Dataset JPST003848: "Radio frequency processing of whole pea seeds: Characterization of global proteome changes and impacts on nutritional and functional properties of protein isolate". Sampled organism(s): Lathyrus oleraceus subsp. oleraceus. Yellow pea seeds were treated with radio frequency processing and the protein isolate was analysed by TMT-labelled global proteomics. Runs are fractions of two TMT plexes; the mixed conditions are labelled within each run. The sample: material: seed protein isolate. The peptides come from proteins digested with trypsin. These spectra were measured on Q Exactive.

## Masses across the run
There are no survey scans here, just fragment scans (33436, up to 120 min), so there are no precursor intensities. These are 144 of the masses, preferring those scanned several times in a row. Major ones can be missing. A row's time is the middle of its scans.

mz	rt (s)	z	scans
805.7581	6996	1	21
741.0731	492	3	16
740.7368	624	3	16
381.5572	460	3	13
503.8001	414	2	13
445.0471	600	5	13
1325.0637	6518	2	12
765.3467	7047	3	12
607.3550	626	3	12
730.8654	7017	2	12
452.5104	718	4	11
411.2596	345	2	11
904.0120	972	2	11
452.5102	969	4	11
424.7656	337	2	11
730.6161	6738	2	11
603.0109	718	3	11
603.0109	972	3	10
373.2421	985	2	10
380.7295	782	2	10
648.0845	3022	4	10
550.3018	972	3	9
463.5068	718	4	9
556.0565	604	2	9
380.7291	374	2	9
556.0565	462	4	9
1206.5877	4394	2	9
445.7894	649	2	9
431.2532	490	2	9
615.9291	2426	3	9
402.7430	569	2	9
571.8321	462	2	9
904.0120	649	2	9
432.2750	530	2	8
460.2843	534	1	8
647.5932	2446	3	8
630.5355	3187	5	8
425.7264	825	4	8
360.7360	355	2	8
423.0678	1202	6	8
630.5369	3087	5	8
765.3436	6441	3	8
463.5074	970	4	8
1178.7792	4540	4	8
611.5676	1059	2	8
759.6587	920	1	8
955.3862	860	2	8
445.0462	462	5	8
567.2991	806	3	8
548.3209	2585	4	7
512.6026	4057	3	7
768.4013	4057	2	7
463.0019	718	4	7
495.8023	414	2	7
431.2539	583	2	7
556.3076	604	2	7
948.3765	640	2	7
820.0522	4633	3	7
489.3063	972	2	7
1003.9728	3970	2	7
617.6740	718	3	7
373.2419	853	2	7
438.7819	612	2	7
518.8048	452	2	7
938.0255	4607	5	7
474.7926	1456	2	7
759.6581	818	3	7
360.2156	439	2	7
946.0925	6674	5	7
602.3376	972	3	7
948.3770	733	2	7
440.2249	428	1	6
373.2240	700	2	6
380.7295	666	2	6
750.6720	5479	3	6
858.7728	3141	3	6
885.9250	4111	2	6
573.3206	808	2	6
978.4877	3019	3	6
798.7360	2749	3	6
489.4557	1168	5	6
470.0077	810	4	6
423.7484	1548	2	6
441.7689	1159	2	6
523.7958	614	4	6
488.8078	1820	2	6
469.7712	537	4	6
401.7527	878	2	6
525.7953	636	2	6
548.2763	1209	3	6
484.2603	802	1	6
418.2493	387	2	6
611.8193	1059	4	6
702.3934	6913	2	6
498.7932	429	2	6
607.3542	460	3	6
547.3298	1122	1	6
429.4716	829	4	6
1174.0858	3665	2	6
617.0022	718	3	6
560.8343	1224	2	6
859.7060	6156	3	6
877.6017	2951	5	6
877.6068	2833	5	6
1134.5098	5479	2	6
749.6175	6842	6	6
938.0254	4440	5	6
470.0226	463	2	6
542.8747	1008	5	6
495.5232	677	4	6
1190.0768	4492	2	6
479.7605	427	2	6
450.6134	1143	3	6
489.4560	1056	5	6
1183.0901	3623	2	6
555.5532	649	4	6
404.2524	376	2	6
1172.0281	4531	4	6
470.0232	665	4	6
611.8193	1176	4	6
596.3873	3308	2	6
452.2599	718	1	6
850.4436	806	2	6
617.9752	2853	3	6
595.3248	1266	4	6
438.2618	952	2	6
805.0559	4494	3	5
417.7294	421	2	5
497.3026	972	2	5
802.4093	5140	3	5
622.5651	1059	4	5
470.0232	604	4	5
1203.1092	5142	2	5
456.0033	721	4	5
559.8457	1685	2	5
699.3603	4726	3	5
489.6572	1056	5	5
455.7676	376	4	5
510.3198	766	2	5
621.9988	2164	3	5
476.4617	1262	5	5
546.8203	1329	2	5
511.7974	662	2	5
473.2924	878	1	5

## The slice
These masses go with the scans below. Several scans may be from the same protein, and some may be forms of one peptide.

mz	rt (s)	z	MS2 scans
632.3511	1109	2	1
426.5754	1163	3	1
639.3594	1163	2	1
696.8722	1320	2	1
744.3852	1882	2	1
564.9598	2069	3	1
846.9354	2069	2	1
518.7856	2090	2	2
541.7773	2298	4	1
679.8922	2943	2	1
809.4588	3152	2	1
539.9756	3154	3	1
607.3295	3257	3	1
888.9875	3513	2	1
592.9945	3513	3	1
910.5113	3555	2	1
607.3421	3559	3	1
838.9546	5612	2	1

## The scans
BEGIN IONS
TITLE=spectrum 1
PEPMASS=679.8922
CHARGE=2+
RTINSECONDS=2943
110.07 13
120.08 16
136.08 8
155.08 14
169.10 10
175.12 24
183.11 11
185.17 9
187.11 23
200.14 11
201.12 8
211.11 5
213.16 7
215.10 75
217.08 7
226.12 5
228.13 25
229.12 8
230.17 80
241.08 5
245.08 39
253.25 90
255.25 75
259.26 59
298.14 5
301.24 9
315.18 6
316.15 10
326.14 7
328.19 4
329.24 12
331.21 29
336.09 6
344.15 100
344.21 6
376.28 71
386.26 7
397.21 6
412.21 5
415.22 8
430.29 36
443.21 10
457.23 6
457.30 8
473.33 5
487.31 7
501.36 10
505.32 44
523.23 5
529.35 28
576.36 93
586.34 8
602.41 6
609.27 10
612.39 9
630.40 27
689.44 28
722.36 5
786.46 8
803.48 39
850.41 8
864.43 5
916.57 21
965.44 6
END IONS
Assignments:
| m/z | ion |
|---|---|
| 376.28 | y1 +K(+229.16) |
| 505.32 | y2 +E |
| 576.36 | y3 +A |
| 689.44 | y4 +I |
| 803.48 | y5 +N |
| 916.57 | y6 +I |
| 215.10 | b2 +VD |
| 344.15 | b3 +E |
| 443.21 | b4 +V |
| 487.31 | y2-H2O |
| 786.46 | y5-NH3 |
| 326.14 | b3-H2O |
| 187.11 | a2 |
| 316.15 | a3 |
| 415.22 | a4 |
| 457.23 | int(DEVI) |
| 230.17 | intact tag |
Call: VDEVINIAEK(+229.16) (very strong)
Protein: Heat shock 70 kDa protein 17 (KIW84_053146, A0A9D4WS67)

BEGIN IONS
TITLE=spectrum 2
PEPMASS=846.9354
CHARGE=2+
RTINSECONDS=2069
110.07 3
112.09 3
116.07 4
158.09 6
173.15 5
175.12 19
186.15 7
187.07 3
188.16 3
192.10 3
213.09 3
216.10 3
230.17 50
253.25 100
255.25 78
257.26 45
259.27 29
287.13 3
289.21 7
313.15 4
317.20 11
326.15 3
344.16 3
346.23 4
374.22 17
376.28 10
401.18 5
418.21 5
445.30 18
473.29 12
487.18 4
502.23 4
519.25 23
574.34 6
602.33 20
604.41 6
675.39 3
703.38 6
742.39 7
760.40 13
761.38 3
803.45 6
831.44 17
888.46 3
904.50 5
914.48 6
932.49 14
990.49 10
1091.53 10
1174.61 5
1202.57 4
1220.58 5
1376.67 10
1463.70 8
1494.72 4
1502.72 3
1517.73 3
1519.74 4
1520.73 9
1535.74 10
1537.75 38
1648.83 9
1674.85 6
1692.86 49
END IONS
Assignments:
| m/z | ion |
|---|---|
| 175.12 | y1 +R |
| 418.21 | y4 +GGE |
| 519.25 | y5 +T |
| 761.38 | y7 +LE |
| 990.49 | y10 +GAT |
| 1091.53 | y11 +T |
| 1220.58 | y12 +E |
| 1376.67 | y14 +GV |
| 317.20 | b1 +(+229.16)-S |
| 374.22 | b2 +G |
| 473.29 | b3 +V |
| 602.33 | b4 +E |
| 703.38 | b5 +T |
| 760.40 | b6 +G |
| 831.44 | b7 +A |
| 932.49 | b8 +T |
| 1174.61 | b10 +LE |
| 158.09 | y1-NH3 |
| 287.13 | y2-NH3 |
| 344.16 | y3-NH3 |
| 401.18 | y4-NH3 |
| 502.23 | y5-NH3 |
| 1202.57 | y12-H2O |
| 742.39 | b6-H2O |
| 914.48 | b8-H2O |
| 289.21 | a1 |
| 346.23 | a2 |
| 445.30 | a3 |
| 574.34 | a4 |
| 675.39 | a5 |
| 803.45 | a7 |
| 904.50 | a8 |
| 1692.86 | parent |
| 216.10 | int(TGG) |
| 112.09 | imm. R-NH3 |
| 230.17 | intact tag |
Call: (+229.16)-SGVETGATLETGGER (very strong)
Protein: aldehyde dehydrogenase (NAD(+)) (KIW84_043710, A0A9D5APG0)

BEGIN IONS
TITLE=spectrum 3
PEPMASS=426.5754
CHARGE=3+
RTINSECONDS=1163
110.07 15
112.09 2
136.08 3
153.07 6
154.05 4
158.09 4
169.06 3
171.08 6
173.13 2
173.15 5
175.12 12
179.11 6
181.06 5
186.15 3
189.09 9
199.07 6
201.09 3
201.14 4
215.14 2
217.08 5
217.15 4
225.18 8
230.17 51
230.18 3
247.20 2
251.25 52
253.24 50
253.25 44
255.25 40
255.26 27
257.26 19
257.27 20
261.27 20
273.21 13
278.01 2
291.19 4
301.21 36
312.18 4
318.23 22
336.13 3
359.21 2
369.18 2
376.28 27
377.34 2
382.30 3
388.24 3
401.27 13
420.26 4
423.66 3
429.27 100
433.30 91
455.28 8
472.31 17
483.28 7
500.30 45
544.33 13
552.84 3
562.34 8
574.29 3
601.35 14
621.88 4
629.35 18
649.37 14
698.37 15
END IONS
Assignments:
| m/z | ion |
|---|---|
| 376.28 | y1 +K(+229.16) |
| 433.30 | y2 +G |
| 217.15 | y2^2 |
| 562.34 | y3 +E |
| 649.37 | y4 +S |
| 301.21 | b1 +(+229.16)-A |
| 429.27 | b2 +Q |
| 500.30 | b3 +A |
| 629.35 | b4 +E |
| 544.33 | y3-H2O |
| 483.28 | b3-NH3 |
| 698.37 | b5-H2O |
| 273.21 | a1 |
| 401.27 | a2 |
| 472.31 | a3 |
| 601.35 | a4 |
| 189.09 | int(ES-CO) |
| 199.07 | int(ES-H2O) |
| 201.09 | int(AE) |
| 217.08 | int(ES) |
| 230.17 | intact tag |
Call: (+229.16)-AQAESEGK(+229.16) (very strong)
Protein: a variant or close relative of 60S ribosomal protein L7a (KIW84_035435, A0A9D4Y1A7)

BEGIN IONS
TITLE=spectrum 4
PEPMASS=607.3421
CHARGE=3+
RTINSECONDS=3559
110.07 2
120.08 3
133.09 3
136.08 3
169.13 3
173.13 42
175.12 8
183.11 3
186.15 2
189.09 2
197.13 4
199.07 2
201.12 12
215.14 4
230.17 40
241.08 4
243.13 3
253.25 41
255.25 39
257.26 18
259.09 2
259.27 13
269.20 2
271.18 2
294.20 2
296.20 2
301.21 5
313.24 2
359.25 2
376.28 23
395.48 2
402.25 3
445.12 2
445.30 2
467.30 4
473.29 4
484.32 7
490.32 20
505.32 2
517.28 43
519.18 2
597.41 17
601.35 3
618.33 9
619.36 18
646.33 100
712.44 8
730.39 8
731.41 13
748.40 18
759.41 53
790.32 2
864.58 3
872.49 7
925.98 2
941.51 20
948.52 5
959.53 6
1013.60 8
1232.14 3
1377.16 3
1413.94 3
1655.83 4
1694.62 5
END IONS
Assignments:
| m/z | ion |
|---|---|
| 376.28 | y1 +K(+229.16) |
| 490.32 | y2 +N |
| 619.36 | y3 +E |
| 748.40 | y4 +E |
| 948.52 | y6 +SI |
| 301.21 | b1 +(+229.16)-A |
| 402.25 | b2 +T |
| 517.28 | b3 +D |
| 646.33 | b4 +E |
| 759.41 | b5 +I |
| 872.49 | b6 +L |
| 959.53 | b7 +S |
| 359.25 | y1-NH3 |
| 473.29 | y2-NH3 |
| 601.35 | y3-H2O |
| 730.39 | y4-H2O |
| 941.51 | b7-H2O |
| 618.33 | a4 |
| 731.41 | a5 |
| 173.13 | int(LS-CO) |
| 183.11 | int(LS-H2O) |
| 201.12 | int(LS) |
| 215.14 | int(EI-CO) |
| 241.08 | int(EE-H2O) |
| 243.13 | int(EI) |
| 259.09 | int(EE) |
| 230.17 | intact tag |
Call: (+229.16)-ATDEILSIEENK(+229.16) (very strong)
Protein: Uncharacterized protein (KIW84_053583, A0A9D4WQT5)

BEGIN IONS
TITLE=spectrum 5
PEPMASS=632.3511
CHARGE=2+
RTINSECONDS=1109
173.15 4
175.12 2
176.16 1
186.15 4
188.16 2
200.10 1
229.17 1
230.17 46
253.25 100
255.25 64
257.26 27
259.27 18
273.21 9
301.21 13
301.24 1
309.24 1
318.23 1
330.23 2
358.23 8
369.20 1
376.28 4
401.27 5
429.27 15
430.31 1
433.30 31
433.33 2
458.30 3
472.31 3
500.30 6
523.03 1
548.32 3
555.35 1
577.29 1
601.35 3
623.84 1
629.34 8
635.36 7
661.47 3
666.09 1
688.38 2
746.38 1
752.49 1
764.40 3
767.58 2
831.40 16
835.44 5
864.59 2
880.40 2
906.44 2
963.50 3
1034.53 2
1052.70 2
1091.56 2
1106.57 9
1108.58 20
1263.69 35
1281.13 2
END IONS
Assignments:
| m/z | ion |
|---|---|
| 376.28 | y1 +K(+229.16) |
| 433.30 | y2 +G |
| 548.32 | y3 +D |
| 635.36 | y4 +S |
| 764.40 | y5 +E |
| 835.44 | y6 +A |
| 963.50 | y7 +Q |
| 301.21 | b1 +(+229.16)-A |
| 429.27 | b2 +Q |
| 500.30 | b3 +A |
| 629.34 | b4 +E |
| 831.40 | b6 +SD |
| 746.38 | y5-H2O |
| 273.21 | a1 |
| 401.27 | a2 |
| 472.31 | a3 |
| 601.35 | a4 |
| 623.84 | parent-NH3^2 |
| 1263.69 | parent |
| 230.17 | intact tag |
Call: (+229.16)-AQAESDGK(+229.16) (very strong)
Protein: 60S ribosomal protein L7a (KIW84_035435, A0A9D4Y1A7)

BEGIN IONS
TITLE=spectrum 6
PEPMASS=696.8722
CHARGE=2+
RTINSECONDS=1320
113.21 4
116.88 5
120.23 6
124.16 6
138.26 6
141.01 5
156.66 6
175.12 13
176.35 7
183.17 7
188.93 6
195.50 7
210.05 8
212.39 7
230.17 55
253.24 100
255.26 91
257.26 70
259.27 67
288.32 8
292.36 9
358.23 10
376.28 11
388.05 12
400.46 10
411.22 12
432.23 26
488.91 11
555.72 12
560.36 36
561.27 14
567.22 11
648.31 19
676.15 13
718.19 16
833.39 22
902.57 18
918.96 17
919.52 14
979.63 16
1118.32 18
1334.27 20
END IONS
Assignments:
| m/z | ion |
|---|---|
| 376.28 | y1 +K(+229.16) |
| 560.36 | y3 +PS |
| 432.23 | b2 +(+229.16)-SD |
| 561.27 | b3 +E |
| 648.31 | b4 +S |
| 833.39 | b6 +AN |
| 230.17 | intact tag |
Call: (+229.16)-SDESANPSK(+229.16) (moderate)
Protein: Heat shock 70 kDa protein 17 (KIW84_053146, A0A9D4WS67), if the peptide is right

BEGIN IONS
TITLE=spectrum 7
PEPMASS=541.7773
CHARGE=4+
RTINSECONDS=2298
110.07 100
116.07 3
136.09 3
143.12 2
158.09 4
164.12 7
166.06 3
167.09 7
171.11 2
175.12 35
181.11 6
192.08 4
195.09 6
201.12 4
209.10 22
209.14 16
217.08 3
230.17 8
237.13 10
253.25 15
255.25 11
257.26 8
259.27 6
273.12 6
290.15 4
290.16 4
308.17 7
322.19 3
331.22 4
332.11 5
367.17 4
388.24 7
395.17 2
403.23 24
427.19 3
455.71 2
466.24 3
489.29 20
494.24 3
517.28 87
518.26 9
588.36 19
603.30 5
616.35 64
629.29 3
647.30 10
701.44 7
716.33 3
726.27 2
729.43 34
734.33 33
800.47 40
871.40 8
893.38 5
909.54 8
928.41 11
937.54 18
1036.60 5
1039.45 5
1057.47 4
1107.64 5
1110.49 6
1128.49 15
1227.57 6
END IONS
Assignments:
| m/z | ion |
|---|---|
| 175.12 | y1 +R |
| 290.15 | y2 +D |
| 403.23 | y3 +I |
| 518.26 | y4 +D |
| 647.30 | y5 +E |
| 734.33 | y6 +S |
| 871.40 | y7 +H |
| 928.41 | y8 +G |
| 1128.49 | y10 +AE |
| 1227.57 | y11 +V |
| 331.22 | b1 +(+229.16)-T |
| 388.24 | b2 +G |
| 517.28 | b3 +E |
| 616.35 | b4 +V |
| 729.43 | b5 +I |
| 800.47 | b6 +A |
| 937.54 | b7 +H |
| 1036.60 | b8 +V |
| 1107.64 | b9 +A |
| 158.09 | y1-NH3 |
| 273.12 | y2-NH3 |
| 629.29 | y5-H2O |
| 716.33 | y6-H2O |
| 427.19 | y7-H2O^2 |
| 455.71 | y8-H2O^2 |
| 489.29 | a3 |
| 588.36 | a4 |
| 701.44 | a5 |
| 143.12 | int(VA-CO) |
| 167.09 | int(GH-CO) |
| 171.11 | int(VA) |
| 181.11 | int(AH-CO) |
| 195.09 | int(GH) |
| 209.10 | int(AH) |
| 209.14 | int(HV-CO) |
| 217.08 | int(SE) |
| 237.13 | int(HV) |
| 308.17 | int(AHV) |
| 322.19 | int(IAH) |
| 332.11 | int(SED) |
| 395.17 | int(AEGH) |
| 110.07 | imm. H |
| 230.17 | intact tag |
Call: (+229.16)-TGEVIAHVAEGHSEDIDR (very strong)
Protein: aldehyde dehydrogenase (NAD(+)) (KIW84_043710, A0A9D5APG0)

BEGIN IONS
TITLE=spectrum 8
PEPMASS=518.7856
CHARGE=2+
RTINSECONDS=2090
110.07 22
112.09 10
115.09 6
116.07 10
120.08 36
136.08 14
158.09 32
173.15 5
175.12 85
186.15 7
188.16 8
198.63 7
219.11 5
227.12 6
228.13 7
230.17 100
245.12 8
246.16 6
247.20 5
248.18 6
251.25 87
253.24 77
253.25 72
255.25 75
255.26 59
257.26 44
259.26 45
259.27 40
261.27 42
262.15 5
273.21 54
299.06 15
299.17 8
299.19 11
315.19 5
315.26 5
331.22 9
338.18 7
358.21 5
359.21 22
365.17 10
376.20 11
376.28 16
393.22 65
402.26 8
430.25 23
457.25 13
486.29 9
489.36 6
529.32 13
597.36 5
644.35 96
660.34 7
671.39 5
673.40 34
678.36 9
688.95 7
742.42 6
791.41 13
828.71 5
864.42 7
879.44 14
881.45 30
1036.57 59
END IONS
Assignments:
| m/z | ion |
|---|---|
| 175.12 | y1 +R |
| 246.16 | y2 +A |
| 393.22 | y3 +F |
| 678.36 | y6 +AVD |
| 359.21 | b1 +(+229.16)-E |
| 430.25 | b2 +A |
| 529.32 | b3 +V |
| 644.35 | b4 +D |
| 791.41 | b5 +F |
| 158.09 | y1-NH3 |
| 376.20 | y3-NH3 |
| 331.22 | a1 |
| 402.26 | a2 |
| 1036.57 | parent |
| 112.09 | imm. R-NH3 |
| 120.08 | imm. F |
| 230.17 | intact tag |
Call: (+229.16)-EAVDFAR (very strong)
Protein: Ras- protein rabc1 (KIW84_061139, A0A9D4W255)

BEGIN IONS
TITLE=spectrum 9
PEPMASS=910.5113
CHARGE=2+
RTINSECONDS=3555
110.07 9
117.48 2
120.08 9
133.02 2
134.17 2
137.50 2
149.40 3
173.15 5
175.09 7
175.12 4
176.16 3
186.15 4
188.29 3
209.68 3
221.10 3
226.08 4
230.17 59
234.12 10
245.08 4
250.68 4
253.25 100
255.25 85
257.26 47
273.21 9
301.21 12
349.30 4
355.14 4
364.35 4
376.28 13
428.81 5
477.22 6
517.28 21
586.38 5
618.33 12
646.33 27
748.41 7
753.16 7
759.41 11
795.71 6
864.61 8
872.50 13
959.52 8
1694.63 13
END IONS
Same neutral mass as scan 4, at another charge and at about the same time. Recurring here: scan 4's b1, b3, b4, b5, b6, b7, y1 and y4.
Assignments:
| m/z | ion |
|---|---|
| 376.28 | y1 +K(+229.16) |
| 748.41 | y4 +EEN |
| 301.21 | b1 +(+229.16)-A |
| 517.28 | b3 +TD |
| 646.33 | b4 +E |
| 759.41 | b5 +I |
| 872.50 | b6 +L |
| 959.52 | b7 +S |
| 273.21 | a1 |
| 618.33 | a4 |
| 230.17 | intact tag |
Call: (+229.16)-ATDEILSIEENK(+229.16) (very strong)
Protein: Uncharacterized protein (KIW84_053583, A0A9D4WQT5)

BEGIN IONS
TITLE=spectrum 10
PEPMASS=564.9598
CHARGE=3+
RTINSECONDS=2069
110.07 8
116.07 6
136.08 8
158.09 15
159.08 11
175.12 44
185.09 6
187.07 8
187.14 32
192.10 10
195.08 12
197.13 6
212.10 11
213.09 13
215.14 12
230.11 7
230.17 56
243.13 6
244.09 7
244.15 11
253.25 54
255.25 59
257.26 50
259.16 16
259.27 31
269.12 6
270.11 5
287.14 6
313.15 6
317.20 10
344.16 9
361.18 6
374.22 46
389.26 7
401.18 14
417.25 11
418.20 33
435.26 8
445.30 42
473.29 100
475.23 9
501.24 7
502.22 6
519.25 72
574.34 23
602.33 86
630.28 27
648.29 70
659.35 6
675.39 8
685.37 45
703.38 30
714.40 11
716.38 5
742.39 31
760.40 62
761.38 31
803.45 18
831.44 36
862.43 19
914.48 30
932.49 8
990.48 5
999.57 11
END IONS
Same neutral mass as scan 2, at another charge and at about the same time. The peaks in common include scan 2's b6, b7, b8, y1, y4, y5, y7 and y10.
Assignments:
| m/z | ion |
|---|---|
| 175.12 | y1 +R |
| 361.18 | y3 +GE |
| 418.20 | y4 +G |
| 519.25 | y5 +T |
| 648.29 | y6 +E |
| 761.38 | y7 +L |
| 862.43 | y8 +T |
| 990.48 | y10 +GA |
| 317.20 | b1 +(+229.16)-S |
| 374.22 | b2 +G |
| 473.29 | b3 +V |
| 602.33 | b4 +E |
| 703.38 | b5 +T |
| 760.40 | b6 +G |
| 831.44 | b7 +A |
| 932.49 | b8 +T |
| 158.09 | y1-NH3 |
| 287.14 | y2-NH3 |
| 344.16 | y3-NH3 |
| 401.18 | y4-NH3 |
| 501.24 | y5-H2O |
| 502.22 | y5-NH3 |
| 630.28 | y6-H2O |
| 685.37 | b5-H2O |
| 742.39 | b6-H2O |
| 914.48 | b8-H2O |
| 445.30 | a3 |
| 574.34 | a4 |
| 675.39 | a5 |
| 803.45 | a7 |
| 159.08 | int(TG) |
| 187.07 | int(GE) |
| 187.14 | int(TL-CO) |
| 197.13 | int(TL-H2O) |
| 212.10 | int(TGA-H2O) |
| 215.14 | int(TL) |
| 230.11 | int(TGA) |
| 243.13 | int(LE) |
| 244.09 | int(GGE) |
| 230.17 | intact tag |
Call: (+229.16)-SGVETGATLETGGER (very strong)
Protein: aldehyde dehydrogenase (NAD(+)) (KIW84_043710, A0A9D5APG0)

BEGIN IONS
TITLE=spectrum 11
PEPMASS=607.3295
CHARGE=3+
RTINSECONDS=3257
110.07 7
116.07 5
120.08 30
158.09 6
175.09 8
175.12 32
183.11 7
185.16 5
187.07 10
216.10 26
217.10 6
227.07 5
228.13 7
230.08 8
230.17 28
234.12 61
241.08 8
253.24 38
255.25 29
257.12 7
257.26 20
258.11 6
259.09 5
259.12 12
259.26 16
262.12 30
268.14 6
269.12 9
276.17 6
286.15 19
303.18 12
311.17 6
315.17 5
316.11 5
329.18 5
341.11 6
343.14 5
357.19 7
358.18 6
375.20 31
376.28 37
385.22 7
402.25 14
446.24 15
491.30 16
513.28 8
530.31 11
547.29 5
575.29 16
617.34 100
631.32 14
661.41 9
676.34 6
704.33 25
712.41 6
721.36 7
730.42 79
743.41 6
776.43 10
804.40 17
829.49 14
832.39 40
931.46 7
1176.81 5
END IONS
Assignments:
| m/z | ion |
|---|---|
| 376.28 | y1 +K(+229.16) |
| 491.30 | y2 +D |
| 661.41 | y4 +GL |
| 776.43 | y5 +D |
| 446.24 | b2 +(+229.16)-TD |
| 575.29 | b3 +E |
| 704.33 | b4 +E |
| 832.39 | b5 +Q |
| 931.46 | b6 +V |
| 547.29 | a3 |
| 676.34 | a4 |
| 804.40 | a5 |
| 230.17 | intact tag |
Call: (+229.16)-TDEEQVIDGLDK(+229.16) (very strong)
Protein: peptidylprolyl isomerase (KIW84_034687, A0A9D4Y1S6)

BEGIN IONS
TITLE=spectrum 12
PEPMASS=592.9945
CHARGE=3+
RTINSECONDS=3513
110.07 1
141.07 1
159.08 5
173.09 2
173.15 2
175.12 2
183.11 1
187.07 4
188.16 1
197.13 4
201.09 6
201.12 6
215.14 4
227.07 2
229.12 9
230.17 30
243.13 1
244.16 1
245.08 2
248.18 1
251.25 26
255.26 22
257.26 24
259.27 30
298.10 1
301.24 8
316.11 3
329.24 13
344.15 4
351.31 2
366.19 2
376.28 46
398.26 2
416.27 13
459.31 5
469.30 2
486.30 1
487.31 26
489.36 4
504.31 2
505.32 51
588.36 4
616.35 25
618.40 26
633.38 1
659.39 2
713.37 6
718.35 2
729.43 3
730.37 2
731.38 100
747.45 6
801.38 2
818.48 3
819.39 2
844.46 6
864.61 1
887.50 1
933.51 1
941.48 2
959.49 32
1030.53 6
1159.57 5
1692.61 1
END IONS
Assignments:
| m/z | ion |
|---|---|
| 376.28 | y1 +K(+229.16) |
| 505.32 | y2 +E |
| 618.40 | y3 +L |
| 747.45 | y4 +E |
| 818.48 | y5 +A |
| 933.51 | y6 +D |
| 329.24 | b1 +(+229.16)-V |
| 416.27 | b2 +S |
| 487.31 | b3 +A |
| 616.35 | b4 +E |
| 731.38 | b5 +D |
| 844.46 | b6 +L |
| 959.49 | b7 +D |
| 1030.53 | b8 +A |
| 1159.57 | b9 +E |
| 244.16 | y2-H2O^2 |
| 729.43 | y4-H2O |
| 398.26 | b2-H2O |
| 469.30 | b3-H2O |
| 713.37 | b5-H2O |
| 941.48 | b7-H2O |
| 301.24 | a1 |
| 459.31 | a3 |
| 588.36 | a4 |
| 141.07 | int(SA-H2O) |
| 159.08 | int(SA) |
| 173.09 | int(AE-CO) |
| 187.07 | int(DA) |
| 201.09 | int(AE) |
| 201.12 | int(DL-CO) |
| 215.14 | int(EL-CO) |
| 227.07 | int(ED-H2O) |
| 229.12 | int(DL) |
| 243.13 | int(EL) |
| 245.08 | int(ED) |
| 298.10 | int(AED-H2O) |
| 316.11 | int(AED) |
| 344.15 | int(DLD) |
| 230.17 | intact tag |
Call: (+229.16)-VSAEDLDAELEK(+229.16) (very strong)
Protein: THO complex subunit 4A (KIW84_075973, A0A9D4VV41)

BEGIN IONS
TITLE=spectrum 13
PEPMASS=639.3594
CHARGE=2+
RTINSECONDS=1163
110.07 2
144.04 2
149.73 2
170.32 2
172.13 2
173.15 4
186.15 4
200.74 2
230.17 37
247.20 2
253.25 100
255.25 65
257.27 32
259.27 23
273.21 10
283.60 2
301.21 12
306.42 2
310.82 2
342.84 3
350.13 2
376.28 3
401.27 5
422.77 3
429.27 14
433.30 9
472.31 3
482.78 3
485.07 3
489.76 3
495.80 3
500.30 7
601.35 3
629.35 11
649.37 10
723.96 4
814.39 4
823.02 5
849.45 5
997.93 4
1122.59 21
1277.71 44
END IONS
The same neutral mass as scan 3, in a different charge state and at about the same time. Shared peaks include scan 3's b1, b2, b3, b4, y1, y2 and y4.
Assignments:
| m/z | ion |
|---|---|
| 376.28 | y1 +K(+229.16) |
| 433.30 | y2 +G |
| 649.37 | y4 +SE |
| 849.45 | y6 +AE |
| 301.21 | b1 +(+229.16)-A |
| 429.27 | b2 +Q |
| 500.30 | b3 +A |
| 629.35 | b4 +E |
| 273.21 | a1 |
| 401.27 | a2 |
| 472.31 | a3 |
| 601.35 | a4 |
| 1277.71 | parent |
| 230.17 | intact tag |
Call: (+229.16)-AQAESEGK(+229.16) (very strong)
Protein: a variant or close relative of 60S ribosomal protein L7a (KIW84_035435, A0A9D4Y1A7)

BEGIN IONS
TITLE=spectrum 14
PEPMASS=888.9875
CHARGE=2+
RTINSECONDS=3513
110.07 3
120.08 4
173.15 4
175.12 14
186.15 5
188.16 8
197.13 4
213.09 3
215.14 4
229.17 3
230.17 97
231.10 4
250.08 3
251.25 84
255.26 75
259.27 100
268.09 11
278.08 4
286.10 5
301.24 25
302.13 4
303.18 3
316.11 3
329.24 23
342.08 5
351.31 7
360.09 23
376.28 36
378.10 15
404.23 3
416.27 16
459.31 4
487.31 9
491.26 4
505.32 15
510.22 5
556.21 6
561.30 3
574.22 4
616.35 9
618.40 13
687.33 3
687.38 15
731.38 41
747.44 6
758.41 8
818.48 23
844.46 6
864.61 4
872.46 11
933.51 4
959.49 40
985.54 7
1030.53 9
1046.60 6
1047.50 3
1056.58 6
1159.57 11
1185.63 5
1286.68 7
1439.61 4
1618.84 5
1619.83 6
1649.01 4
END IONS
The same neutral mass as scan 12, at another charge and at about the same time. The peaks in common include that scan's b8, b9, y1, y2, y3, y4, y5 and y6.
Assignments:
| m/z | ion |
|---|---|
| 376.28 | y1 +K(+229.16) |
| 505.32 | y2 +E |
| 618.40 | y3 +L |
| 747.44 | y4 +E |
| 818.48 | y5 +A |
| 933.51 | y6 +D |
| 1046.60 | y7 +L |
| 329.24 | b1 +(+229.16)-V |
| 416.27 | b2 +S |
| 487.31 | b3 +A |
| 616.35 | b4 +E |
| 731.38 | b5 +D |
| 844.46 | b6 +L |
| 959.49 | b7 +D |
| 1030.53 | b8 +A |
| 1159.57 | b9 +E |
| 301.24 | a1 |
| 459.31 | a3 |
| 316.11 | int(AED) |
| 230.17 | intact tag |
Call: (+229.16)-VSAEDLDAELEK(+229.16) (very strong)
Protein: THO complex subunit 4A (KIW84_075973, A0A9D4VV41)

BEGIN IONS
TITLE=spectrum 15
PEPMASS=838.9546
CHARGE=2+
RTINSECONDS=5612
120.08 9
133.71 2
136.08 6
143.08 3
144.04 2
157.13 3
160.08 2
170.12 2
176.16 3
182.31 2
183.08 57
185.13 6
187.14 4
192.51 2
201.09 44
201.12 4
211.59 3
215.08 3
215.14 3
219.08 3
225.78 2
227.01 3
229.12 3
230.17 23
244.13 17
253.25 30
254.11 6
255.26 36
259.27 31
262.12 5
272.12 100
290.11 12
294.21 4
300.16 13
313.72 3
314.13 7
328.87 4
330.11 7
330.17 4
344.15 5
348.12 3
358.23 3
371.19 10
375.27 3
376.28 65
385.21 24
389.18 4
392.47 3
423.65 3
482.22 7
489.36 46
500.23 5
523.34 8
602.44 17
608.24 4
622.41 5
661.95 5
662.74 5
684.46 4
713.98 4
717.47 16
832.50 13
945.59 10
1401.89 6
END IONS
Assignments:
| m/z | ion |
|---|---|
| 376.28 | y1 +K(+229.16) |
| 489.36 | y2 +I |
| 602.44 | y3 +I |
| 717.47 | y4 +D |
| 832.50 | y5 +D |
| 945.59 | y6 +L |
| 201.09 | b2 +(+42.01)-SA |
| 272.12 | b3 +A |
| 385.21 | b4 +L |
| 500.23 | b5 +D |
| 183.08 | b2-H2O |
| 254.11 | b3-H2O |
| 482.22 | b5-H2O |
| 244.13 | a3 |
| 143.08 | int(AA) |
| 157.13 | int(AL-CO) |
| 185.13 | int(AL) |
| 187.14 | int(TL-CO) |
| 201.12 | int(LD-CO) |
| 215.14 | int(TL) |
| 229.12 | int(LD) |
| 300.16 | int(ALD) |
| 330.11 | int(DMT-H2O) |
| 330.17 | int(TLD) |
| 344.15 | int(LDD) |
| 348.12 | int(DMT) |
| 371.19 | int(AALD) |
| 230.17 | intact tag |
Call: (+42.01)-SAALDMTLDDIIK(+229.16) (very strong)
Protein: THO complex subunit 4A (KIW84_075973, A0A9D4VV41)

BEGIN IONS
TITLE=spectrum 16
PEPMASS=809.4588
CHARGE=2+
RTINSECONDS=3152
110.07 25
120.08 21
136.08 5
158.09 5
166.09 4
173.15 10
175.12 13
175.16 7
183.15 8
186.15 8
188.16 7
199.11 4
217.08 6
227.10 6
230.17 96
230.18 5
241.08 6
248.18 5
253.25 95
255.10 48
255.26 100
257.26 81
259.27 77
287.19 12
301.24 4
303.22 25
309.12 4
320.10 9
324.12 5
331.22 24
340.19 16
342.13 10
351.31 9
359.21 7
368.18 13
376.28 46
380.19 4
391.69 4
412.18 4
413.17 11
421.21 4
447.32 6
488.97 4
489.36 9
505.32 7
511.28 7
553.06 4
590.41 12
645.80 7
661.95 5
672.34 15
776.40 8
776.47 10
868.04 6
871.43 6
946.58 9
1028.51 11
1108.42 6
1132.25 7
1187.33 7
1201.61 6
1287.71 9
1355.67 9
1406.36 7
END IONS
Assignments:
| m/z | ion |
|---|---|
| 376.28 | y1 +K(+229.16) |
| 489.36 | y2 +L |
| 590.41 | y3 +T |
| 776.47 | y5 +AD |
| 946.58 | y7 +AV |
| 1287.71 | y10 +PED |
| 331.22 | b1 +(+229.16)-T |
| 672.34 | b4 +PED |
| 1028.51 | b8 |
| 303.22 | a1 |
| 230.17 | intact tag |
Call: (+229.16)-TPEDAVADTLK(+229.16) (very strong)
Protein: Beta-D-xylosidase 7 (KIW84_022300, A0A9D5B6G5)

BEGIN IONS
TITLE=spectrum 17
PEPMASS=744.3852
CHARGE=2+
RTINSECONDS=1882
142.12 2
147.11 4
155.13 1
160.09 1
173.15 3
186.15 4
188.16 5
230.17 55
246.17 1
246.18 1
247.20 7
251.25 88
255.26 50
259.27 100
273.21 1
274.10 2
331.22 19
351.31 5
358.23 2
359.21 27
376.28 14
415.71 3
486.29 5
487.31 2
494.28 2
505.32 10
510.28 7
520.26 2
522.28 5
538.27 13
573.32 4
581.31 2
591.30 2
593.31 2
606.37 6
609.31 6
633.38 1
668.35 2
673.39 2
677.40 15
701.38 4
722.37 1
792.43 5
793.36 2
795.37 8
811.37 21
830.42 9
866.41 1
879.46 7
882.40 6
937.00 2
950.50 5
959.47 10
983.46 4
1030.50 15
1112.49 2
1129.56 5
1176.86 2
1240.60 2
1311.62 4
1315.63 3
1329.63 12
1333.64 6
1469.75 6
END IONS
Assignments:
| m/z | ion |
|---|---|
| 376.28 | y1 +K(+229.16) |
| 505.32 | y2 +E |
| 606.37 | y3 +T |
| 1129.56 | y8 |
| 359.21 | b1 +(+229.16)-E |
| 522.28 | b2 +Y |
| 593.31 | b3 +A |
| 795.37 | b5 +SD |
| 882.40 | b6 +S |
| 983.46 | b7 +T |
| 1112.49 | b8 +E |
| 487.31 | y2-H2O |
| 331.22 | a1 |
| 494.28 | a2 |
| 230.17 | intact tag |
Call: (+229.16)-EYASDSTEK(+229.16) (moderate)

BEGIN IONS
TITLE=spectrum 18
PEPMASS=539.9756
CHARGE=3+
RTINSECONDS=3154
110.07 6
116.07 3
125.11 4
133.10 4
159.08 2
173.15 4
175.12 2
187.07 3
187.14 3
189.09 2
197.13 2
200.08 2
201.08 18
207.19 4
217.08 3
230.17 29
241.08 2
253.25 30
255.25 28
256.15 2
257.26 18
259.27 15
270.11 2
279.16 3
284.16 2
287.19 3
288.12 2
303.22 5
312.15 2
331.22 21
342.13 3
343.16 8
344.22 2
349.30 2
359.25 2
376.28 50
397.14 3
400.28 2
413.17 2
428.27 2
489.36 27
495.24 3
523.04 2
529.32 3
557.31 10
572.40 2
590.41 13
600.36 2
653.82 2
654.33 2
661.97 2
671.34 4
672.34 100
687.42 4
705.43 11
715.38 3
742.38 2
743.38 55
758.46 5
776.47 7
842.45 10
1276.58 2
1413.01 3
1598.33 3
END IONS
Same neutral mass as scan 16, at another charge and at about the same time. Recurring here: scan 16's b1, b4, y1, y2, y3 and y5.
Assignments:
| m/z | ion |
|---|---|
| 376.28 | y1 +K(+229.16) |
| 489.36 | y2 +L |
| 590.41 | y3 +T |
| 705.43 | y4 +D |
| 776.47 | y5 +A |
| 331.22 | b1 +(+229.16)-T |
| 428.27 | b2 +P |
| 557.31 | b3 +E |
| 672.34 | b4 +D |
| 743.38 | b5 +A |
| 842.45 | b6 +V |
| 359.25 | y1-NH3 |
| 572.40 | y3-H2O |
| 287.19 | y3-NH3^2 |
| 687.42 | y4-H2O |
| 344.22 | y4-H2O^2 |
| 758.46 | y5-H2O |
| 654.33 | b4-H2O |
| 303.22 | a1 |
| 400.28 | a2 |
| 529.32 | a3 |
| 715.38 | a5 |
| 159.08 | int(DA-CO) |
| 187.07 | int(DA) |
| 189.09 | int(DT-CO) |
| 217.08 | int(DT) |
| 270.11 | int(ADT-H2O) |
| 288.12 | int(ADT) |
| 342.13 | int(PED) |
| 413.17 | int(PEDA) |
| 230.17 | intact tag |
Call: (+229.16)-TPEDAVADTLK(+229.16) (very strong)
Protein: Beta-D-xylosidase 7 (KIW84_022300, A0A9D5B6G5)

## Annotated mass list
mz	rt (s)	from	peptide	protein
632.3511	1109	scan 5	(+229.16)-AQAESDGK(+229.16)	60S ribosomal protein L7a (A0A9D4Y1A7)
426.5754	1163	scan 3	(+229.16)-AQAESEGK(+229.16)	a variant or close relative of 60S ribosomal protein L7a (A0A9D4Y1A7)
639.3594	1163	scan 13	(+229.16)-AQAESEGK(+229.16)	a variant or close relative of 60S ribosomal protein L7a (A0A9D4Y1A7)
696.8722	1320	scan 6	(+229.16)-SDESANPSK(+229.16) (uncertain)	Heat shock 70 kDa protein 17 (A0A9D4WS67), if the peptide is right
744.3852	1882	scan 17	(+229.16)-EYASDSTEK(+229.16) (uncertain)	-
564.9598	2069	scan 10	(+229.16)-SGVETGATLETGGER	aldehyde dehydrogenase (NAD(+)) (A0A9D5APG0)
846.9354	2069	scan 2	(+229.16)-SGVETGATLETGGER	aldehyde dehydrogenase (NAD(+)) (A0A9D5APG0)
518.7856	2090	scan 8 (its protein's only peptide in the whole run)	(+229.16)-EAVDFAR	Ras- protein rabc1 (A0A9D4W255) (rests on one peptide)
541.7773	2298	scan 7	(+229.16)-TGEVIAHVAEGHSEDIDR	aldehyde dehydrogenase (NAD(+)) (A0A9D5APG0)
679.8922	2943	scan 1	VDEVINIAEK(+229.16)	Heat shock 70 kDa protein 17 (A0A9D4WS67)
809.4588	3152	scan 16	(+229.16)-TPEDAVADTLK(+229.16)	Beta-D-xylosidase 7 (A0A9D5B6G5)
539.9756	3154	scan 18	(+229.16)-TPEDAVADTLK(+229.16)	Beta-D-xylosidase 7 (A0A9D5B6G5)
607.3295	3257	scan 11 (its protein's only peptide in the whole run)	(+229.16)-TDEEQVIDGLDK(+229.16)	peptidylprolyl isomerase (A0A9D4Y1S6) (rests on one peptide)
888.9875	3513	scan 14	(+229.16)-VSAEDLDAELEK(+229.16)	THO complex subunit 4A (A0A9D4VV41)
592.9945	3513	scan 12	(+229.16)-VSAEDLDAELEK(+229.16)	THO complex subunit 4A (A0A9D4VV41)
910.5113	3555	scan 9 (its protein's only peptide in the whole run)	(+229.16)-ATDEILSIEENK(+229.16)	Uncharacterized protein (A0A9D4WQT5) (rests on one peptide)
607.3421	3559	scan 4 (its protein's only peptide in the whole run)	(+229.16)-ATDEILSIEENK(+229.16)	Uncharacterized protein (A0A9D4WQT5) (rests on one peptide)
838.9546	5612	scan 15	(+42.01)-SAALDMTLDDIIK(+229.16)	THO complex subunit 4A (A0A9D4VV41)

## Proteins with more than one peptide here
- Scans 2, 7 and 10: 2 peptides of aldehyde dehydrogenase (NAD(+)) (KIW84_043710, A0A9D5APG0). These scans cover residues 85-102 and 399-413 of its 541 residues.
- Scans 3, 5 and 13: 2 peptides of 60S ribosomal protein L7a (KIW84_035435, A0A9D4Y1A7) or of its close relatives.
- Scans 12, 14 and 15: 2 peptides of THO complex subunit 4A (KIW84_075973, A0A9D4VV41). These scans cover residues 2-14 and 238-249 of its 258 residues.